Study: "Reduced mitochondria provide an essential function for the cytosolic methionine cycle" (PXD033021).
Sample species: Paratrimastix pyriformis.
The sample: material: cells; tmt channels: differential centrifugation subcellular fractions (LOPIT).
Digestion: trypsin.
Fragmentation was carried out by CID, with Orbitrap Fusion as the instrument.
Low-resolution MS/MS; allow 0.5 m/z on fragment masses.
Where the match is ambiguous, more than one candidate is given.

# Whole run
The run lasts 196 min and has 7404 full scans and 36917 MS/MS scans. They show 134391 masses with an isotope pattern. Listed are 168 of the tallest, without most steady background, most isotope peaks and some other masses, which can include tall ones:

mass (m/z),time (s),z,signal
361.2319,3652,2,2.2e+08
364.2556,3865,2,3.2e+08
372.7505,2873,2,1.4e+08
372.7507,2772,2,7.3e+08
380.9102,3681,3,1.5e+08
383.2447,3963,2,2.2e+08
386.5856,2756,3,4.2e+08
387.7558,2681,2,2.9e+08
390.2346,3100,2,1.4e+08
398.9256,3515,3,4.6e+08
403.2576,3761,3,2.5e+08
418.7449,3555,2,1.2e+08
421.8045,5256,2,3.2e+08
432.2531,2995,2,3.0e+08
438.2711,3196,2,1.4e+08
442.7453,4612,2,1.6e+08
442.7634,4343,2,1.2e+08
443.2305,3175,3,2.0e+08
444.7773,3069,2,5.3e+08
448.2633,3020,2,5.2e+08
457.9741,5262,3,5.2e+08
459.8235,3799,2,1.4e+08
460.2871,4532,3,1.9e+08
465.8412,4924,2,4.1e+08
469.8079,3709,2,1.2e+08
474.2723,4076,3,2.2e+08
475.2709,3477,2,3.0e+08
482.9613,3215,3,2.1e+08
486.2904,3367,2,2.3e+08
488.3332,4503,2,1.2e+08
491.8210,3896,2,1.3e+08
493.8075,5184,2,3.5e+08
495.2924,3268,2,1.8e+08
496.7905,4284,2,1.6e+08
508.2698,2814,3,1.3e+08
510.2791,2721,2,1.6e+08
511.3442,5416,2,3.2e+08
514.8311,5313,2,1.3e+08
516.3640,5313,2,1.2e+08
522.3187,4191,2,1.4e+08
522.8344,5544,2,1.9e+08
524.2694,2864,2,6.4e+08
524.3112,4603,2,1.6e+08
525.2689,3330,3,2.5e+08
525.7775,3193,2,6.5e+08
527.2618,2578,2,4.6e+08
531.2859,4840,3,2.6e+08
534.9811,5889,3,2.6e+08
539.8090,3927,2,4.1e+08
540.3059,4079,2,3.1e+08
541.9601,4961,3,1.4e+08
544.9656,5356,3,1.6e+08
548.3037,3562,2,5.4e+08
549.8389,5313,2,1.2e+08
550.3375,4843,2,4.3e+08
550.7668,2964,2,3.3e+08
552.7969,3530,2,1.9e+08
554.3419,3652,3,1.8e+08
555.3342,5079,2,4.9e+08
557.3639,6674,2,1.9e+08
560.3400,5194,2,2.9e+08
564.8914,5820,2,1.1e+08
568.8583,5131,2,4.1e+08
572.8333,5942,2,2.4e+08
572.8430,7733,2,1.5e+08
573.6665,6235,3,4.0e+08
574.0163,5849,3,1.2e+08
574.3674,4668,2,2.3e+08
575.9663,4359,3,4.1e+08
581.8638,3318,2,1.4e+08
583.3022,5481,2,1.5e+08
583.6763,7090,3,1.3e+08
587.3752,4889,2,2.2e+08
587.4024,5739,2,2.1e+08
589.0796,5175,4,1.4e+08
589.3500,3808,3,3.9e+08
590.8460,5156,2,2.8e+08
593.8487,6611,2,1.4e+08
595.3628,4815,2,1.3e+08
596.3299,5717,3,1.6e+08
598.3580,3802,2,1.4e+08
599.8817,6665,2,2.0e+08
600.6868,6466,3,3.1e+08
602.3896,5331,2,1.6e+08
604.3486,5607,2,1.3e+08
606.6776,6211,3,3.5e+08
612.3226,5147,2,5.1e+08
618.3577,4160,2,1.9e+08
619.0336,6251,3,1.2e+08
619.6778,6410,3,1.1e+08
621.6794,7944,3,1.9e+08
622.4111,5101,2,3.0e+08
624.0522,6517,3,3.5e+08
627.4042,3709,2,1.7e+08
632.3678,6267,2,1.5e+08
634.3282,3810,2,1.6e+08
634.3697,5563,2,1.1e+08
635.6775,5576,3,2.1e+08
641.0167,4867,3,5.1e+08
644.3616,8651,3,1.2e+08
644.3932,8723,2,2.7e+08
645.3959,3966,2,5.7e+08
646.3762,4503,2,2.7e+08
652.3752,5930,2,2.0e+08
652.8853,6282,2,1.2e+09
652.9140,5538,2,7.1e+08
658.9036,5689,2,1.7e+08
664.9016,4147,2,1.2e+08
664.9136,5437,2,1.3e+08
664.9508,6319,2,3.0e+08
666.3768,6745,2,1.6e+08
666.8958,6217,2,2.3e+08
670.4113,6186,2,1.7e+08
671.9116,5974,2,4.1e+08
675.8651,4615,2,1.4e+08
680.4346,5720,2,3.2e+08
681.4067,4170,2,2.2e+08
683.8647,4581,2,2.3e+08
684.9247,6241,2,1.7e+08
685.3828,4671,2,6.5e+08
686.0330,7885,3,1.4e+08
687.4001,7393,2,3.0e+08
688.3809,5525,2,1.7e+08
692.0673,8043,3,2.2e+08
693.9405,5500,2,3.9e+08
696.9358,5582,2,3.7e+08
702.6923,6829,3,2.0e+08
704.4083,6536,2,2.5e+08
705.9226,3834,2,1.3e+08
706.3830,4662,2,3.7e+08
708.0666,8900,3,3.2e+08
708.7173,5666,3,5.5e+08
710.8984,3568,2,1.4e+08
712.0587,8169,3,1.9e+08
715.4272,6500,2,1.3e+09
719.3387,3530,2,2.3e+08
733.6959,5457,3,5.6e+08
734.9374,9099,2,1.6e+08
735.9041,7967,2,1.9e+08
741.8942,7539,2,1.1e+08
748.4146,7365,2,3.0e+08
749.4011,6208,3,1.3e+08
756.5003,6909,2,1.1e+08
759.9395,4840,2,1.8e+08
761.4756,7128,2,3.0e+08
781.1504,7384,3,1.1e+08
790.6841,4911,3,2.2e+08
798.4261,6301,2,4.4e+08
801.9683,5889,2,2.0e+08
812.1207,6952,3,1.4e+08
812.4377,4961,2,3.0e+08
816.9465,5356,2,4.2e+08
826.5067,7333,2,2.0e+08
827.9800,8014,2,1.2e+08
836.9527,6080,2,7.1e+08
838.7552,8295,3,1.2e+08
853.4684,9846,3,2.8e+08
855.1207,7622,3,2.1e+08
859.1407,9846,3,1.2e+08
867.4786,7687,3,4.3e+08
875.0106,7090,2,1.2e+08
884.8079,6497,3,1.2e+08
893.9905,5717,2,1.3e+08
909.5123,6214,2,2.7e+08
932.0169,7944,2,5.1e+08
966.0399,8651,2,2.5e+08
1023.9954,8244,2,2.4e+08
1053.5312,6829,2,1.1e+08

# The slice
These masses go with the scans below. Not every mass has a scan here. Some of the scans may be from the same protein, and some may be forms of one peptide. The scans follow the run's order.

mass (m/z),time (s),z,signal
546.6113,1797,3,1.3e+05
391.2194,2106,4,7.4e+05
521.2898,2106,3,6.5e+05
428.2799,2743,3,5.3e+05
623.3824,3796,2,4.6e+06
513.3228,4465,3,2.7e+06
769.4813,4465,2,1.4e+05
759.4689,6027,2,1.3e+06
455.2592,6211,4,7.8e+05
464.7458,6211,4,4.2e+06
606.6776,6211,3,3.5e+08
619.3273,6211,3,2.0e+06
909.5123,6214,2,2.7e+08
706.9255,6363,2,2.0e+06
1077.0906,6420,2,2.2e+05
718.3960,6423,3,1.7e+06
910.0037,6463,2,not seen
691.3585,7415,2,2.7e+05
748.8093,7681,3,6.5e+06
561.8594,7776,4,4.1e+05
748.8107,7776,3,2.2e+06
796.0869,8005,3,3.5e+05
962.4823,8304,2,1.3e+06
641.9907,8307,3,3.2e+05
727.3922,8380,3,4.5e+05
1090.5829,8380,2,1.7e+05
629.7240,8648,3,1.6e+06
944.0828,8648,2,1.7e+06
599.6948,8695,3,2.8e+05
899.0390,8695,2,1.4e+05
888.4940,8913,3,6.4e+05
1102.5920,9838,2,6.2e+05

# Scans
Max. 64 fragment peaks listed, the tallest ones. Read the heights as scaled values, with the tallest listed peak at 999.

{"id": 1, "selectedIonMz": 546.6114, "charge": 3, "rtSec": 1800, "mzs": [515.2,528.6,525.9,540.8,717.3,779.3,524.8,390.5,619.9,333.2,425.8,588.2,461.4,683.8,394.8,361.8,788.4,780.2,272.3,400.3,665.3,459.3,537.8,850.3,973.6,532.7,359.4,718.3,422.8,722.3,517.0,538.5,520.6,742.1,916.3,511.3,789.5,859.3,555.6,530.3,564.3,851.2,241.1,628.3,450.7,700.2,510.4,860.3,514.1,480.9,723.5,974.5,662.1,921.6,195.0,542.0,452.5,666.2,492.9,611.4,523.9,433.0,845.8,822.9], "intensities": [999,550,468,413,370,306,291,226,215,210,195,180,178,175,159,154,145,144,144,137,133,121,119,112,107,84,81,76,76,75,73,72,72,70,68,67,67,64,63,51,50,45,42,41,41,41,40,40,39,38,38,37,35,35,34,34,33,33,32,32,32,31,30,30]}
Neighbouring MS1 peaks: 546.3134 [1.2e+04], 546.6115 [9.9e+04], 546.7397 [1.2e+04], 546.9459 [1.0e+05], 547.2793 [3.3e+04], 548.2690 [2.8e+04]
Top hit: (tmt)-TGAEEAAGGHQQPR, almost certain
Marked peaks: y2 at 272.3, y3 at 400.3, y4 at 528.6, y5 at 665.3, y5++ at 333.2, y6 at 722.3, y6++ at 361.8, y7 at 779.3, y7++ at 390.5, y8 at 850.3, y8++ at 425.8, y9 at 921.6, y9++ at 461.4, y10++ at 525.9, b3 at 459.3, b4 at 588.2, b5 at 717.3, b5++ at 359.4, b6 at 788.4, b6++ at 394.8, b9 at 973.6, b11++ at 619.9, b12++ at 683.8, y4-NH3 at 511.3, prec-H2O+++ at 540.8, y5 isotope at 666.2, b5 isotope at 718.3, y7 isotope at 780.2, b6 isotope at 789.5, y8 isotope at 851.2, b9 isotope at 974.5

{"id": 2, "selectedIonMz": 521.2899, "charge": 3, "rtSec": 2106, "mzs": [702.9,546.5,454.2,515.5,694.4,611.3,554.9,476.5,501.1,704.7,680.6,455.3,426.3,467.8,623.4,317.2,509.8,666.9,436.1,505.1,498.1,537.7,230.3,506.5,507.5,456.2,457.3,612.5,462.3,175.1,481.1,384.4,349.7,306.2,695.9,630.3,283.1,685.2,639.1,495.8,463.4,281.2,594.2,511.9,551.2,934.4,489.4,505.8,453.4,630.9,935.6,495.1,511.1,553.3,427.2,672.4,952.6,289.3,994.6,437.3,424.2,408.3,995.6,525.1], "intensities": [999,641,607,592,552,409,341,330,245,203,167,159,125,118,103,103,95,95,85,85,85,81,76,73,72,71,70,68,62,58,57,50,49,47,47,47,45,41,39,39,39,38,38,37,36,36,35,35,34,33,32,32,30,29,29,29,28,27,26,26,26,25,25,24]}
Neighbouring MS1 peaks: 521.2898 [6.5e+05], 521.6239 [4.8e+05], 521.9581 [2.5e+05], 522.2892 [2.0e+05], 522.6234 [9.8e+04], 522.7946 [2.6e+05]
Top hit: (tmt)-SHPPFRPGPGQR, almost certain
Marked peaks: y1 at 175.1, y6 at 611.3, y6++ at 306.2, y7++ at 384.4, y10++ at 554.9, y11++ at 623.4, b1 at 317.2, b2 at 454.2, b3 at 551.2, b6++ at 476.5, b8++ at 553.3, b11++ at 694.4, a1 at 289.3, a2 at 426.3, prec-H2O+++ at 515.5, b2 isotope at 455.3

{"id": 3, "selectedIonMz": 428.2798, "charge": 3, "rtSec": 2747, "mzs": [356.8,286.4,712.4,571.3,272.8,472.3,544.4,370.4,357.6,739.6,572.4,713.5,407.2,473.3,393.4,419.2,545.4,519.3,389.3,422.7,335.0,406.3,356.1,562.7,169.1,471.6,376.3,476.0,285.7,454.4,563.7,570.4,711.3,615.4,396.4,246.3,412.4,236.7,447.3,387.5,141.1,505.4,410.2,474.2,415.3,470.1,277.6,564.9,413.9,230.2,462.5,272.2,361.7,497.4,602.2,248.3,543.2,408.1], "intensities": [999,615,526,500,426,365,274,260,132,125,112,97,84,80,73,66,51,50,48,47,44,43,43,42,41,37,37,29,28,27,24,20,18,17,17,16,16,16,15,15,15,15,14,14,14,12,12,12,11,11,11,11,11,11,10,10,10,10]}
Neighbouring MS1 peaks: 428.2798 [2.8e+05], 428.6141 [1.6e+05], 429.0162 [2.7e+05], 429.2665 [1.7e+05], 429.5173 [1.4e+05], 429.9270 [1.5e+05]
Top hit: NK(tmt)VPAPAK(tmt), almost certain
Marked peaks: y1 at 376.3, y3 at 544.4, y3++ at 272.8, y5 at 712.4, y5++ at 356.8, y6++ at 406.3, b2 at 472.3, b3 at 571.3, b3++ at 286.4, b5 at 739.6, b5++ at 370.4, b2 isotope at 473.3, y3 isotope at 545.4, b3 isotope at 572.4, y5 isotope at 713.5

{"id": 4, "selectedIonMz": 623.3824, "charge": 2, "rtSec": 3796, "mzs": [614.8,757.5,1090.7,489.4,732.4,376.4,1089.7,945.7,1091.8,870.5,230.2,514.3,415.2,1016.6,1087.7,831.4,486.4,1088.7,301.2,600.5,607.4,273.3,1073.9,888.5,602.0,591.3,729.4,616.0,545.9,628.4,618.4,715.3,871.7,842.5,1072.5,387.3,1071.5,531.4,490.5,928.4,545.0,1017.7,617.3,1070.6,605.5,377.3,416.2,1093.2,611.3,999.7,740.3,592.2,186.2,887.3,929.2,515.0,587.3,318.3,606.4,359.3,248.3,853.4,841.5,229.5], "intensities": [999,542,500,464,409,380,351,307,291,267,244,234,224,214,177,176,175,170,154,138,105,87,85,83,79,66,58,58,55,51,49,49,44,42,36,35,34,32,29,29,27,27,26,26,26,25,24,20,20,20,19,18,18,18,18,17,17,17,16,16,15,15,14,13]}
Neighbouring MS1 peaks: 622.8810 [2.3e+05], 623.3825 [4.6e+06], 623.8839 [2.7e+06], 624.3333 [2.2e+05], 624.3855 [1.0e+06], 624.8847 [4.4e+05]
Top hit: (tmt)-ANVNEIK(tmt), almost certain
Marked peaks: y1 at 376.4, y2 at 489.4, y3 at 618.4, y4 at 732.4, y5 at 831.4, y6 at 945.7, b1 at 301.2, b2 at 415.2, b3 at 514.3, b4 at 628.4, b5 at 757.5, b6 at 870.5, b4-NH3 at 611.3, a1 at 273.3, a2 at 387.3, a3 at 486.4, a5 at 729.4, a6 at 842.5, y3-H2O or a4 at 600.5, prec-H2O++ at 614.8, y1 isotope at 377.3, b2 isotope at 416.2, y2 isotope at 490.5

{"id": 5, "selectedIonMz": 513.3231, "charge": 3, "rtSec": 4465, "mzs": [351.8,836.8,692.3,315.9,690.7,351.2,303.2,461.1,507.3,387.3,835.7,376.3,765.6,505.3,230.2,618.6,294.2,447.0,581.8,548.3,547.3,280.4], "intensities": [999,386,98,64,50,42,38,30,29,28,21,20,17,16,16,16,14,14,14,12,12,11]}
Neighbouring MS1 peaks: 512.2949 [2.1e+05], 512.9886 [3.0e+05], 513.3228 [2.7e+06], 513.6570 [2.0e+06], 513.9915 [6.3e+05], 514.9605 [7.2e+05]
Top hit: (tmt)-K(tmt)N(deam)AFIEK(tmt), almost certain
Marked peaks: y1 at 376.3, y4 at 765.6, y5 at 836.8, b2++ at 351.8, b3++ at 387.3, b4++ at 461.1

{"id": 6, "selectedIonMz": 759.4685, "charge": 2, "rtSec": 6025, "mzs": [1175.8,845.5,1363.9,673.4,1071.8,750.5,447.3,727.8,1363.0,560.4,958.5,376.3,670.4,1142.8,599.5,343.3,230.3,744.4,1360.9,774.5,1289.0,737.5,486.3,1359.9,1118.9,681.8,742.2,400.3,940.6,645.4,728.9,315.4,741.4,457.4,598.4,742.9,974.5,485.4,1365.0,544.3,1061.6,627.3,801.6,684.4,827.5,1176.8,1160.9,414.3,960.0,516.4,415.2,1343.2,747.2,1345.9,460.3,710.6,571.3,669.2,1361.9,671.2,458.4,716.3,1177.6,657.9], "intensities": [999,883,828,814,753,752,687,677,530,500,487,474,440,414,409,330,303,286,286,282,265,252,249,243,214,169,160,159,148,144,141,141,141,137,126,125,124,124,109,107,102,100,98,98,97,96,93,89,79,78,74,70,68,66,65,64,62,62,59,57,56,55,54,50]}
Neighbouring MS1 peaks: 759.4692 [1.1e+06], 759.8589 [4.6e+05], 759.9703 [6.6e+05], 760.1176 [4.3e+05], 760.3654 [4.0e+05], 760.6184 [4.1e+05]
Top hit: (tmt)-IGGSEATLLAK(tmt), almost certain
Marked peaks: y1 at 376.3, y2 at 447.3, y3 at 560.4, y5 at 774.5, y7 at 974.5, y8 at 1061.6, y9 at 1118.9, y10 at 1175.8, b1 at 343.3, b2 at 400.3, b3 at 457.4, b4 at 544.3, b6 at 744.4, b8 at 958.5, b9 at 1071.8, b10 at 1142.8, b8-H2O at 940.6, a1 at 315.4, a4 at 516.4, a5 at 645.4, a6 at 716.3, y4 or b5 at 673.4, b7-H2O or y6-H2O at 827.5, y6 or b7 at 845.5, prec-H2O++ at 750.5, b3 isotope at 458.4, y10 isotope at 1176.8

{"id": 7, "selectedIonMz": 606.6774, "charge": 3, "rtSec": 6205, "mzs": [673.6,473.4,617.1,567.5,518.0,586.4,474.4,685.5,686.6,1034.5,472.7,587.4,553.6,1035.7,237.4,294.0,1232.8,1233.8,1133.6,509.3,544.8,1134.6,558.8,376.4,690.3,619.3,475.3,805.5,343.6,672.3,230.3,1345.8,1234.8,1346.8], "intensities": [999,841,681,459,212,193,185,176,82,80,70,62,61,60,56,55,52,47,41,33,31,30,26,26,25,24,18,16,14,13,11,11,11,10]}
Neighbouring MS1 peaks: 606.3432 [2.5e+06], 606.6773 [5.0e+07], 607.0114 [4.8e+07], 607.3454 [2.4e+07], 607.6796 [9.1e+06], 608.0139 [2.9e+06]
Top hit: (tmt)-AGNFADNDVVIPK(tmt), almost certain
Marked peaks: y1 at 376.4, y2 at 473.4, y2++ at 237.4, y3 at 586.4, y3++ at 294.0, y4 at 685.5, y10 at 1346.8, b4 at 619.3, b5 at 690.3, b6 at 805.5, b8 at 1034.5, b8++ at 518.0, b9 at 1133.6, b9++ at 567.5, b10 at 1232.8, b10++ at 617.1, b11 at 1345.8, b11++ at 673.6, y2 isotope at 474.4, y3 isotope at 587.4, y4 isotope at 686.6, b9 isotope at 1134.6, b10 isotope at 1233.8

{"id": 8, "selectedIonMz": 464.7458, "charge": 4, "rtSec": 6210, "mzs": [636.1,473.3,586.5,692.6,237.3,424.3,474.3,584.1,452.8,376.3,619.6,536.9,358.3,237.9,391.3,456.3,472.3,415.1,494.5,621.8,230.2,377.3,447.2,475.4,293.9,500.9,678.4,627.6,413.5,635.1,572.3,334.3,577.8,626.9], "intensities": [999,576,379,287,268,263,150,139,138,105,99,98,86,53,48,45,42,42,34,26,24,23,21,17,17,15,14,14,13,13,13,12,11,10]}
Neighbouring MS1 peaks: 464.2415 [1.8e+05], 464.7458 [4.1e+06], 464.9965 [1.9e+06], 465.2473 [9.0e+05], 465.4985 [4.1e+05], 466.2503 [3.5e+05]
Compared with scan 7, this peptide measures about 37.94 Da heavier. The peaks in common include that scan's y1, y2, y2++ and y3. Shifted by that mass, divided by the ion's charge: that scan's b8++ to 536.9, b10++ to 636.1, b11++ to 692.6.
Top hit: (tmt)-AGNFADNDVVIPK(tmt) plus a calcium ion in place of two protons (+37.947 Da), site not determined, highly likely
Marked peaks: y1 at 376.3, y2 at 473.3, y2++ at 237.3, y3 at 586.5, y8++ at 584.1, y9++ at 619.6, b2 at 358.3, b3 at 472.3, b8++ at 536.9, b10++ at 636.1, b11++ at 692.6, y2-NH3 at 456.3, y1 isotope at 377.3, y2 isotope at 474.3

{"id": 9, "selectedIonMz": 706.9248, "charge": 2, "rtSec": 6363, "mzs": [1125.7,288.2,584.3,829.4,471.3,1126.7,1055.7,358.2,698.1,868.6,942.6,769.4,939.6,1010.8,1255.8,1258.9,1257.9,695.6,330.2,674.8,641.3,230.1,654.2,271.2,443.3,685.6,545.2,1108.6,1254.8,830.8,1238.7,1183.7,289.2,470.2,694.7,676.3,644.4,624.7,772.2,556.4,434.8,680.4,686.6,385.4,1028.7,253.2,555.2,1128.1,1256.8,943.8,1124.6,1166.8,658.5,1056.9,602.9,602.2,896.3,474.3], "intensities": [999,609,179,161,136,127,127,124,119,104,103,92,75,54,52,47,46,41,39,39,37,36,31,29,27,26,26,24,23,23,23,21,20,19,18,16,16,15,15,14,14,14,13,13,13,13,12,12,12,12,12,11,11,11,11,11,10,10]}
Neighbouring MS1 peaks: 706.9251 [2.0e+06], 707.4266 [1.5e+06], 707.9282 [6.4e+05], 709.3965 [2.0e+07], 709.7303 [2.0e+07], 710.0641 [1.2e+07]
Top hit: none found

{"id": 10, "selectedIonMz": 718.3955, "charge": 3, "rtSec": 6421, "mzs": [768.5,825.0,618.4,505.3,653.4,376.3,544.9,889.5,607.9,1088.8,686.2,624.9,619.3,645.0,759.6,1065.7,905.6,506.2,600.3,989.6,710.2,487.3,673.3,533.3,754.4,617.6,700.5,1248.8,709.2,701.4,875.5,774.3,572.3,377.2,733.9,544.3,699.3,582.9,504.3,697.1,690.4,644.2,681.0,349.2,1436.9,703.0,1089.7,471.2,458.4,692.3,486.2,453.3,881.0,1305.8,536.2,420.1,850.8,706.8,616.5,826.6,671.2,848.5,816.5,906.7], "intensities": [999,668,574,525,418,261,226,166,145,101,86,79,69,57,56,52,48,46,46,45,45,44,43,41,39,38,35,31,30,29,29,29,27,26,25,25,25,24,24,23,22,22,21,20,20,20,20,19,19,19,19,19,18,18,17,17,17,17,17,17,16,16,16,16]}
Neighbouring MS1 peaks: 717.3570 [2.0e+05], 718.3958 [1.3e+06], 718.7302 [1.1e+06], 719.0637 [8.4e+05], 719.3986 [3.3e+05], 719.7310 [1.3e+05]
Top hit: (tmt)-IQTTTTNVC(cam)GMVIEK(tmt), almost certain
Marked peaks: y1 at 376.3, y2 at 505.3, y3 at 618.4, y6 at 905.6, y7 at 1065.7, y7++ at 533.3, y8++ at 582.9, y10++ at 690.4, b3 at 572.3, b4 at 673.3, b6 at 875.5, b7 at 989.6, b8 at 1088.8, b8++ at 544.9, b9 at 1248.8, b9++ at 624.9, b10++ at 653.4, b12++ at 768.5, b13++ at 825.0, b14++ at 889.5, y3-H2O at 600.3, y4-NH3 at 700.5, y1 isotope at 377.2, y2 isotope at 506.2, y3 isotope at 619.3, y6 isotope at 906.7, b8 isotope at 1089.7

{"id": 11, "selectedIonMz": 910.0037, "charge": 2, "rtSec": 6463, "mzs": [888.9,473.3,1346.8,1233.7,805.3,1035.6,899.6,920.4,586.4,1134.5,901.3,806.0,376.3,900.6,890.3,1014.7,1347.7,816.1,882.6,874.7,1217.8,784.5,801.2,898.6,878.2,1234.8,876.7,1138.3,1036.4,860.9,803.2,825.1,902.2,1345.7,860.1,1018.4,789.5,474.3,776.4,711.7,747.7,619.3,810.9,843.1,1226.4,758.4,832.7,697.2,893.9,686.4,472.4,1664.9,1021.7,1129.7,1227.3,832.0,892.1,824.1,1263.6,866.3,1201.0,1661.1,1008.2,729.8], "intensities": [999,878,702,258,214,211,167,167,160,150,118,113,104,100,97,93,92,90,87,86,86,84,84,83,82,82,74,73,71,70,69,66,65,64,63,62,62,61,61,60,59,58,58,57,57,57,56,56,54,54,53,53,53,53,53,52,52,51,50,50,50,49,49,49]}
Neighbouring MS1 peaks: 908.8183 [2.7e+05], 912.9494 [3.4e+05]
Compared with scan 7, the neutral mass is about 0.98 Da heavier. The peaks in common include that scan's b4, b6, y1, y2 and y3.
Top hit: (tmt)-AGNFADN(deam)DVVIPK(tmt), almost certain
Marked peaks: y1 at 376.3, y2 at 473.3, y3 at 586.4, y5 at 784.5, y6 at 899.6, y7 at 1014.7, y8 at 1129.7, b3 at 472.4, b4 at 619.3, b6 at 805.3, b7 at 920.4, b8 at 1035.6, b9 at 1134.5, b10 at 1233.7, b11 at 1346.8, y6-NH3 at 882.6, b8-NH3 at 1018.4, prec-H2O++ at 901.3, y2 isotope at 474.3, y6 isotope at 900.6, b8 isotope at 1036.4, b10 isotope at 1234.8

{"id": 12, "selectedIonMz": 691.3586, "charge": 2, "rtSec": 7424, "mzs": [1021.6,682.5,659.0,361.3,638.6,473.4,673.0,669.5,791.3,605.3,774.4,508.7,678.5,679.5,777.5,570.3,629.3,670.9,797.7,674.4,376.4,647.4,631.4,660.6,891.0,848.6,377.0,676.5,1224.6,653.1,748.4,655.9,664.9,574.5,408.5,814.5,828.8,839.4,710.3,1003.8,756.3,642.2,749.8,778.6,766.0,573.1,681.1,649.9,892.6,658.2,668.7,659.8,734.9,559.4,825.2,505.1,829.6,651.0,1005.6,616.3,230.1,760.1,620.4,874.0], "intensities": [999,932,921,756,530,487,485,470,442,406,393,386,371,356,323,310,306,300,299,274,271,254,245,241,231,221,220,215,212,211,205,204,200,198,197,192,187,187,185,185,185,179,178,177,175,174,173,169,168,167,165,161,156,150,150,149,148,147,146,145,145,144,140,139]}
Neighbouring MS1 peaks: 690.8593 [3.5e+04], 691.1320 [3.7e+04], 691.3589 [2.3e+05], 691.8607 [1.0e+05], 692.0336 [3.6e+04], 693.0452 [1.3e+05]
Top hit: (tmt)-FVEWTEWR, about even
Marked peaks: y2 at 361.3, y5 at 777.5, y7 at 1005.6, b3 at 605.3, b5 at 892.6, b6 at 1021.6, prec-H2O++ at 682.5, y5 isotope at 778.6

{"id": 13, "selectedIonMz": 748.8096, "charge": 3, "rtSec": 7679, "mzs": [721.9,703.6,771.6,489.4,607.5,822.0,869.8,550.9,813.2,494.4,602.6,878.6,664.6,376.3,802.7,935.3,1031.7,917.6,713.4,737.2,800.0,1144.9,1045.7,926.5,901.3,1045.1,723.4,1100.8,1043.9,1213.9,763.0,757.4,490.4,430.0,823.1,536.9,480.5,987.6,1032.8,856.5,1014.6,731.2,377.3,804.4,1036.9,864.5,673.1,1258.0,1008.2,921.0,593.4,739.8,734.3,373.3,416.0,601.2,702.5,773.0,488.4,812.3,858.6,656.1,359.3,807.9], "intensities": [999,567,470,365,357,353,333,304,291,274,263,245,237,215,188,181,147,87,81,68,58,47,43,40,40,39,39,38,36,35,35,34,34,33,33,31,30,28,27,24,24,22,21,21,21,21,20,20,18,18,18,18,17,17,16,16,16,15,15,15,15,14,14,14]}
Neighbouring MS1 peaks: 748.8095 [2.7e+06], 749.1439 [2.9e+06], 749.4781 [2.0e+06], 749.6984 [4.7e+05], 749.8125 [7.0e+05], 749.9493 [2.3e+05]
Top hit: (tmt)-K(tmt)GTIEILNDVTLIK(tmt), almost certain
Marked peaks: y1 at 376.3, y2 at 489.4, y3 at 602.6, y4 at 703.6, y5 at 802.7, y6 at 917.6, y7 at 1031.7, y8 at 1144.9, b4++ at 430.0, b5 at 987.6, b5++ at 494.4, b6 at 1100.8, b6++ at 550.9, b7 at 1213.9, b7++ at 607.5, b8++ at 664.6, b9++ at 721.9, b10++ at 771.6, b11++ at 822.0, b12++ at 878.6, b13++ at 935.3, b11-H2O++ at 813.2, b12-H2O++ at 869.8, b9-H2O++ or b9-NH3++ at 713.4, y1 isotope at 377.3, y2 isotope at 490.4, y7 isotope at 1032.8

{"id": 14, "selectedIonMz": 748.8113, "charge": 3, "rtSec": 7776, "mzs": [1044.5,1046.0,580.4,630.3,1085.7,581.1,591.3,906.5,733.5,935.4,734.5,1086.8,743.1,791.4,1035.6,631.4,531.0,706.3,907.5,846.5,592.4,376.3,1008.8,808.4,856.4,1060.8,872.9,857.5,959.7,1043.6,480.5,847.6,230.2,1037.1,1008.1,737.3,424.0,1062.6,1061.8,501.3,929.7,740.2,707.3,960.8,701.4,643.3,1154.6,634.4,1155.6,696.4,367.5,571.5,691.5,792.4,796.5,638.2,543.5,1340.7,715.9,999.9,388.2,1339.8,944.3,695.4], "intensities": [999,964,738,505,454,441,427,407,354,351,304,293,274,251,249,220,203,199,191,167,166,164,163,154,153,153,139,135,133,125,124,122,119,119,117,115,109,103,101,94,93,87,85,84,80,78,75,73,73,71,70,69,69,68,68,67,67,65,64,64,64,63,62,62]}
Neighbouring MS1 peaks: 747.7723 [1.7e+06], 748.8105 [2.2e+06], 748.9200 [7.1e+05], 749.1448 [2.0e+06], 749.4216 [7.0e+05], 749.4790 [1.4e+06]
Top hit: (tmt)-GTIEILNDVTLIK(tmt)K(tmt), almost certain
Marked peaks: y1 at 376.3, y2 at 733.5, y2++ at 367.5, y3 at 846.5, y3++ at 424.0, y4 at 959.7, y4++ at 480.5, y5 at 1060.8, y5++ at 531.0, y6++ at 580.4, y8++ at 695.4, y10++ at 808.4, y11++ at 872.9, b2 at 388.2, b3 at 501.3, b4 at 630.3, b6 at 856.4, b8 at 1085.7, b8++ at 543.5, b10++ at 643.3, b13++ at 935.4, y5-NH3 at 1043.6, b10-H2O++ at 634.4, b4 isotope at 631.4, y4 isotope at 960.8, y5 isotope at 1061.8, b8 isotope at 1086.8

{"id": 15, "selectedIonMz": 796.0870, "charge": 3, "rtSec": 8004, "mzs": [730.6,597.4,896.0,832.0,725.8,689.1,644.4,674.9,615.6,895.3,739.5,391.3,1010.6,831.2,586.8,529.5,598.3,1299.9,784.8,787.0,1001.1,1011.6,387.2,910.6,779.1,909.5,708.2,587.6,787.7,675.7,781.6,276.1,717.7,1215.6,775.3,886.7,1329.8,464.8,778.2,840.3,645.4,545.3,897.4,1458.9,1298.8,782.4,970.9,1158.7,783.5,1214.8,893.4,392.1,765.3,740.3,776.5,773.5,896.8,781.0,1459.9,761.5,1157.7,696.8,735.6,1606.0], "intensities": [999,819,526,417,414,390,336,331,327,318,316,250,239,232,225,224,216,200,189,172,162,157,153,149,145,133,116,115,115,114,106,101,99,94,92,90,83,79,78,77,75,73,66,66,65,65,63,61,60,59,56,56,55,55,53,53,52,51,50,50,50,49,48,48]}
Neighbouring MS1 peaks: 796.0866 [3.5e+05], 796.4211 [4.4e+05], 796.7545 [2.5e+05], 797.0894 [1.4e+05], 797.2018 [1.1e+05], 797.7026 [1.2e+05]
Top hit: (tmt)-AMLVHFEDGFTLAQPLPDR, almost certain
Marked peaks: y3 at 387.2, y5 at 597.4, y8 at 909.5, y9 at 1010.6, y10 at 1157.7, y11 at 1214.8, y12 at 1329.8, y13 at 1458.9, b3 at 545.3, b4 at 644.4, b5++ at 391.3, b6++ at 464.8, b7++ at 529.5, b8++ at 586.8, b9++ at 615.6, b10++ at 689.1, b11++ at 739.5, b13++ at 831.2, b14++ at 895.3, b6-H2O at 910.6, b12-H2O++ at 787.0, b14-H2O++ at 886.7, y5 isotope at 598.3, b4 isotope at 645.4, y9 isotope at 1011.6, y13 isotope at 1459.9

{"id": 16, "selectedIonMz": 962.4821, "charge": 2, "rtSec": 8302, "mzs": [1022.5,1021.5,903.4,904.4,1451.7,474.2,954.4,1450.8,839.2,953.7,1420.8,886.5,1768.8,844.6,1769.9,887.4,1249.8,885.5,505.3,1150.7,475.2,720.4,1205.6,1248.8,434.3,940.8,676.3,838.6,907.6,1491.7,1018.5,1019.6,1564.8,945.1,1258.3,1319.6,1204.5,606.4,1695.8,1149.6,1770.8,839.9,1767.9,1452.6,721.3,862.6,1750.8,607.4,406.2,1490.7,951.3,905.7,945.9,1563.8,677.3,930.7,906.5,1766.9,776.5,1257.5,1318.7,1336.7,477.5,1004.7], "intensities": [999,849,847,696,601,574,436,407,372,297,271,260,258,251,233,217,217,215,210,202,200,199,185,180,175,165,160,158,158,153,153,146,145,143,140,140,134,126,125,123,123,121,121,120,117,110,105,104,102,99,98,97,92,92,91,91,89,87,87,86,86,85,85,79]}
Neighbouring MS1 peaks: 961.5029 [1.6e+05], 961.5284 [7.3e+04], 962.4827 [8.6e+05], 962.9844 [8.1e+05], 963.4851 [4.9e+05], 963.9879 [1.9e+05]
Top hit: (tmt)-GFATNWDQVSDIWR, almost certain
Marked peaks: y3 at 474.2, y5 at 676.3, y7 at 903.4, y8 at 1018.5, y9 at 1204.5, y10 at 1318.7, y12 at 1490.7, b2 at 434.3, b3 at 505.3, b4 at 606.4, b5 at 720.4, b6 at 906.5, b7 at 1021.5, b8 at 1149.6, b9 at 1248.8, b11 at 1450.8, b12 at 1563.8, y7-H2O at 885.5, y7-NH3 at 886.5, b7-NH3 at 1004.7, a2 at 406.2, a3 at 477.5, prec-H2O++ at 953.7, prec-NH3++ at 954.4, y3 isotope at 475.2, y5 isotope at 677.3, b5 isotope at 721.3

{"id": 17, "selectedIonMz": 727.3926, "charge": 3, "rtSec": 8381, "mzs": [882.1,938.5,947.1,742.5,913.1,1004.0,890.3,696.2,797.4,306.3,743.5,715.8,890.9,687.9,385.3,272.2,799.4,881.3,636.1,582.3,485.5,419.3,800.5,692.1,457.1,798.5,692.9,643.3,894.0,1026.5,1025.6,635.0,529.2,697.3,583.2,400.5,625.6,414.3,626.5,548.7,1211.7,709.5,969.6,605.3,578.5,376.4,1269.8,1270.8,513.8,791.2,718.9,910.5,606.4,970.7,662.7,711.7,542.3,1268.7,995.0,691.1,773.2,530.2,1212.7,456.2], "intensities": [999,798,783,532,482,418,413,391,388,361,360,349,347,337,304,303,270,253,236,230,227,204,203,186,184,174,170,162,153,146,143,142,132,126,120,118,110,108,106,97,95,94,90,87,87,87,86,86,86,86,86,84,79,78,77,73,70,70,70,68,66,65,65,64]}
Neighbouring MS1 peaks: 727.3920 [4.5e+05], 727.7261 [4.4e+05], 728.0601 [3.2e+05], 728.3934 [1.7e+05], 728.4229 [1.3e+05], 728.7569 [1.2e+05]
Top hit: (tmt)-AIQTVGLGGEDLTNYLMR, almost certain
Marked peaks: y2 at 306.3, y3 at 419.3, y4 at 582.3, y5 at 696.2, y6 at 797.4, y7 at 910.5, y8 at 1025.6, y10 at 1211.7, y11 at 1268.7, y11++ at 635.0, b2 at 414.3, b3 at 542.3, b4 at 643.3, b5 at 742.5, b6 at 799.4, b6++ at 400.5, b8 at 969.6, b8++ at 485.5, b9 at 1026.5, b9++ at 513.8, b10++ at 578.5, b11 at 1270.8, b11++ at 636.1, b15++ at 881.3, b17++ at 1004.0, b14-H2O++ at 791.2, y5 isotope at 697.3, y6 isotope at 798.5, y10 isotope at 1212.7

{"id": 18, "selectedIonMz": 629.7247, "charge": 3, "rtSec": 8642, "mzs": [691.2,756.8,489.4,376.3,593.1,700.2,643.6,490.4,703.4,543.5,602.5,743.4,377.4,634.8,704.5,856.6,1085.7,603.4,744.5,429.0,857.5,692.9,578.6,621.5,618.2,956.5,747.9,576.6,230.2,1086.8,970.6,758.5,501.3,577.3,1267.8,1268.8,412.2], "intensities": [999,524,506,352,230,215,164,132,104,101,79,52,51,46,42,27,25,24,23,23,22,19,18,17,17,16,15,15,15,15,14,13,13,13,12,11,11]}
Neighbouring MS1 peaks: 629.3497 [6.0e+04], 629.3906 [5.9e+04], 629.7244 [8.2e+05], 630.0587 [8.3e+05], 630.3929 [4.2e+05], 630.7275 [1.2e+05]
Relative to scan 13, the neutral mass is about 357.25 Da lighter. Shared peaks include that scan's y1, y2, y3 and y4. Shifted by that mass, divided by the ion's charge: scan 13's b6 to 743.4 (b5 here), b7 to 856.6 (b6 here), b7++ to 429.0 (b6++ here), b9++ to 543.5 (b8++ here), b10++ to 593.1 (b9++ here).
Top hit: (tmt)-GTIEILNDVTLIK(tmt), almost certain
Marked peaks: y1 at 376.3, y2 at 489.4, y3 at 602.5, y4 at 703.4, b5 at 743.4, b6 at 856.6, b6++ at 429.0, b7 at 970.6, b8 at 1085.7, b8++ at 543.5, b9++ at 593.1, b10++ at 643.6, b11++ at 700.2, b12++ at 756.8, b11-H2O++ at 691.2, y1 isotope at 377.4, y2 isotope at 490.4, y3 isotope at 603.4, y4 isotope at 704.5, b5 isotope at 744.5, b8 isotope at 1086.8

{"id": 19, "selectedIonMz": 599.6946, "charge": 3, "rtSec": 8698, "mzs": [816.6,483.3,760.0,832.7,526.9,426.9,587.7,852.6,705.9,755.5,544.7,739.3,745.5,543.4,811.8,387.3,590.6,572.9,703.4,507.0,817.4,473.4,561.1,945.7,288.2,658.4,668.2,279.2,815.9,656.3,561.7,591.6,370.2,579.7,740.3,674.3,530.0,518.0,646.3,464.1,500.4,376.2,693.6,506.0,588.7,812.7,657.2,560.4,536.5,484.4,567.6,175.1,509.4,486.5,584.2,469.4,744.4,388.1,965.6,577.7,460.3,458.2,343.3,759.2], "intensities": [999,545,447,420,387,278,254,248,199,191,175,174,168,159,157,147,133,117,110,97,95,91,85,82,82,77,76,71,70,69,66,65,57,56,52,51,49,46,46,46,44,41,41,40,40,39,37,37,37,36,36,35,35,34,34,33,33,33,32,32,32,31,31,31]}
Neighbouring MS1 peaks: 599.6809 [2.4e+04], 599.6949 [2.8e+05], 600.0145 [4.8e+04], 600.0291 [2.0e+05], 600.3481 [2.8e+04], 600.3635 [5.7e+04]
Top hit: (tmt)-DIPLAIISSDGVVIR, almost certain
Marked peaks: y1 at 175.1, y2 at 288.2, y3 at 387.3, y4 at 486.5, y5 at 543.4, y6 at 658.4, y7 at 745.5, y9 at 945.7, y9++ at 473.4, y10++ at 530.0, b6 at 852.6, b6++ at 426.9, b7 at 965.6, b7++ at 483.3, b8++ at 526.9, b12++ at 705.9, b13++ at 755.5, b14++ at 811.8, y4-NH3 at 469.4

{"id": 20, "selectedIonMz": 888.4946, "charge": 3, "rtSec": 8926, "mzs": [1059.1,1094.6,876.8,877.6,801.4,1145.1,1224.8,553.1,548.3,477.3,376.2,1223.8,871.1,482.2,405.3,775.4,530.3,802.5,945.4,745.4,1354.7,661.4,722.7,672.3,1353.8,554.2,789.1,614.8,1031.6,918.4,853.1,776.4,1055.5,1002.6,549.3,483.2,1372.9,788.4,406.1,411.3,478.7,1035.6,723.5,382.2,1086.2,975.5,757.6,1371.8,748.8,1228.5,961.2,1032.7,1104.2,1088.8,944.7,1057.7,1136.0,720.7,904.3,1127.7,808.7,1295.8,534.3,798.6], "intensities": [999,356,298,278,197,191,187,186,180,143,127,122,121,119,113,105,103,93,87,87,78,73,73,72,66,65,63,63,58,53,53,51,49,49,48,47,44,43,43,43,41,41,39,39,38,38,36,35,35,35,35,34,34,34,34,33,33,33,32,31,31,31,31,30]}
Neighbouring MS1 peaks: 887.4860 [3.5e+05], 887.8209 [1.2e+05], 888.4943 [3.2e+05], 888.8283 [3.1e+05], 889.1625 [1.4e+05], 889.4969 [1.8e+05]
Top hit: (tmt)-GNTGLEPTQTSFLQ(deam)ALNIATK(tmt), more likely than not; alternatively (tmt)-GNTGLEPTQTSFLQALN(deam)IATK(tmt), less likely
Localization is not certain.
Marked peaks for the first candidate: y1 at 376.2, y2 at 477.3, y3 at 548.3, y4 at 661.4, y5 at 775.4, b5 at 672.3, b6 at 801.4, b9 at 1127.7, b10 at 1228.5, b10++ at 614.8, b13++ at 788.4, b14++ at 853.1, b16++ at 945.4, y3-H2O at 530.3, y3 isotope at 549.3, y5 isotope at 776.4, b6 isotope at 802.5

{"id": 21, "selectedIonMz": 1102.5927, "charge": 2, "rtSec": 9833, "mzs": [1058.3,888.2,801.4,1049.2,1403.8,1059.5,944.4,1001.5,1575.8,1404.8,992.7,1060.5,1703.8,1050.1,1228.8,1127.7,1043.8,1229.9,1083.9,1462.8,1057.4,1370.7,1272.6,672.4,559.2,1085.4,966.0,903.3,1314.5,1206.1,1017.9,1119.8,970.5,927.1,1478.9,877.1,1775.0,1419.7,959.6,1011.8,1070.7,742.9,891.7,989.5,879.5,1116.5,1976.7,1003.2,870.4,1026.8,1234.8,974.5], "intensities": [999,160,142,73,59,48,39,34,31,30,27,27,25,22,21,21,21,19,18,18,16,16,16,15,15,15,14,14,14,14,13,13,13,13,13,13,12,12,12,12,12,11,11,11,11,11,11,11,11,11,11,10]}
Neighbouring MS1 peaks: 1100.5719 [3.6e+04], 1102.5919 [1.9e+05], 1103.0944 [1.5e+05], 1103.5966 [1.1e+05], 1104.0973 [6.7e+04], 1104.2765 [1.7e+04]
Top hit: (tmt)-GNTGLEPTQTSFLQALNIA, almost certain
Marked peaks: y13 at 1403.8, b6 at 801.4, b9 at 1127.7, b10 at 1228.8, b13 at 1575.8, b14 at 1703.8, b15++ at 888.2, b18++ at 1058.3, b10 isotope at 1229.9, y13 isotope at 1404.8

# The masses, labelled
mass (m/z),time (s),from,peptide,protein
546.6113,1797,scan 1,(tmt)-TGAEEAAGGHQQPR,Uncharacterized protein (A0ABQ8UER5)
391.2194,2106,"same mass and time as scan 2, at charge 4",(tmt)-SHPPFRPGPGQR,Uncharacterized protein (A0ABQ8UFB6)
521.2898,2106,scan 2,(tmt)-SHPPFRPGPGQR,Uncharacterized protein (A0ABQ8UFB6)
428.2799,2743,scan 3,NK(tmt)VPAPAK(tmt),60S acidic ribosomal protein P0 (A0ABQ8UW67)
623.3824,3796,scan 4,(tmt)-ANVNEIK(tmt),Actin (A0ABQ8UP96)
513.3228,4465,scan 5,(tmt)-K(tmt)N(deam)AFIEK(tmt),60S acidic ribosomal protein P0 (A0ABQ8UW67)
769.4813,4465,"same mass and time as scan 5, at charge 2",(tmt)-K(tmt)N(deam)AFIEK(tmt),60S acidic ribosomal protein P0 (A0ABQ8UW67)
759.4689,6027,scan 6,(tmt)-IGGSEATLLAK(tmt),60S acidic ribosomal protein P0 (A0ABQ8UW67)
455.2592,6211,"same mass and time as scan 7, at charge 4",(tmt)-AGNFADNDVVIPK(tmt),60S acidic ribosomal protein P0 (A0ABQ8UW67)
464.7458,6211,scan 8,(tmt)-AGNFADNDVVIPK(tmt) + a calcium ion in place of two protons (+37.947 Da) (site open),60S acidic ribosomal protein P0 (A0ABQ8UW67)
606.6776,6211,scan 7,(tmt)-AGNFADNDVVIPK(tmt),60S acidic ribosomal protein P0 (A0ABQ8UW67)
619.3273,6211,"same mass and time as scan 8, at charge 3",(tmt)-AGNFADNDVVIPK(tmt) with a calcium ion in place of two protons (+37.947 Da); the site is not settled,60S acidic ribosomal protein P0 (A0ABQ8UW67)
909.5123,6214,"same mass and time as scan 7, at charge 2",(tmt)-AGNFADNDVVIPK(tmt),60S acidic ribosomal protein P0 (A0ABQ8UW67)
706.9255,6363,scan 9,unassigned,-
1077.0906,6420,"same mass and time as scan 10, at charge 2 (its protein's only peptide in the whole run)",(tmt)-IQTTTTNVC(cam)GMVIEK(tmt),Intraflagellar Transport Complex (A0ABQ8UUN1) (rests on one peptide)
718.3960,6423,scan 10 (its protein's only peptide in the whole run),(tmt)-IQTTTTNVC(cam)GMVIEK(tmt),Intraflagellar Transport Complex (A0ABQ8UUN1) (rests on one peptide)
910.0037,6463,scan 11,(tmt)-AGNFADN(deam)DVVIPK(tmt),60S acidic ribosomal protein P0 (A0ABQ8UW67)
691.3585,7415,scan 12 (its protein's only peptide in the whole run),(tmt)-FVEWTEWR (only a guess),"Ca2+:Cation Antiporter (A0ABQ8UY87), if the peptide is right (rests on one peptide)"
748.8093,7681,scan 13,(tmt)-K(tmt)GTIEILNDVTLIK(tmt),60S acidic ribosomal protein P0 (A0ABQ8UW67)
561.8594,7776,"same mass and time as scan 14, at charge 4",(tmt)-GTIEILNDVTLIK(tmt)K(tmt),60S acidic ribosomal protein P0 (A0ABQ8UW67)
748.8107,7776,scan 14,(tmt)-GTIEILNDVTLIK(tmt)K(tmt),60S acidic ribosomal protein P0 (A0ABQ8UW67)
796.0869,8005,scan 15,(tmt)-AMLVHFEDGFTLAQPLPDR,Uncharacterized protein (A0ABQ8UFB6)
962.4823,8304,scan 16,(tmt)-GFATNWDQVSDIWR,Actin (A0ABQ8UP96)
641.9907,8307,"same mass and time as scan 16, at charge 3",(tmt)-GFATNWDQVSDIWR,Actin (A0ABQ8UP96)
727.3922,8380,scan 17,(tmt)-AIQTVGLGGEDLTNYLMR,Actin (A0ABQ8UP96)
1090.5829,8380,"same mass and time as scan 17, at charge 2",(tmt)-AIQTVGLGGEDLTNYLMR,Actin (A0ABQ8UP96)
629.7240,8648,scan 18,(tmt)-GTIEILNDVTLIK(tmt),60S acidic ribosomal protein P0 (A0ABQ8UW67)
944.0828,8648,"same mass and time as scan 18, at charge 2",(tmt)-GTIEILNDVTLIK(tmt),60S acidic ribosomal protein P0 (A0ABQ8UW67)
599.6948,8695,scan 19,(tmt)-DIPLAIISSDGVVIR,Uncharacterized protein (A0ABQ8UER5)
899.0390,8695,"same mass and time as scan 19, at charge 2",(tmt)-DIPLAIISSDGVVIR,Uncharacterized protein (A0ABQ8UER5)
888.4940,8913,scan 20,(tmt)-GNTGLEPTQTSFLQ(deam)ALNIATK(tmt) (site uncertain),60S acidic ribosomal protein P0 (A0ABQ8UW67)
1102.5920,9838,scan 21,(tmt)-GNTGLEPTQTSFLQALNIA,60S acidic ribosomal protein P0 (A0ABQ8UW67)

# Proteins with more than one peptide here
- Scans 1 and 19: 2 peptides of Uncharacterized protein (PAPYR_6587, A0ABQ8UER5). These scans cover residues 62-76 and 689-702 of its 835 residues.
- Scans 2 and 15: 2 peptides of Uncharacterized protein (PAPYR_6455, A0ABQ8UFB6). These scans cover residues 63-93 of its 129 residues.
- Scans 3, 5, 6, 7, 8, 11, 13, 14, 18, 20 and 21: 9 peptides of 60S acidic ribosomal protein P0 (PAPYR_723, A0ABQ8UW67). These scans cover residues 14-20, 108-149, 152-166 and 170-180 of its 313 residues.
- Scans 4, 16 and 17: 3 peptides of Actin (PAPYR_2869, A0ABQ8UP96). These scans cover residues 62-75, 162-179 and 195-201 of its 359 residues.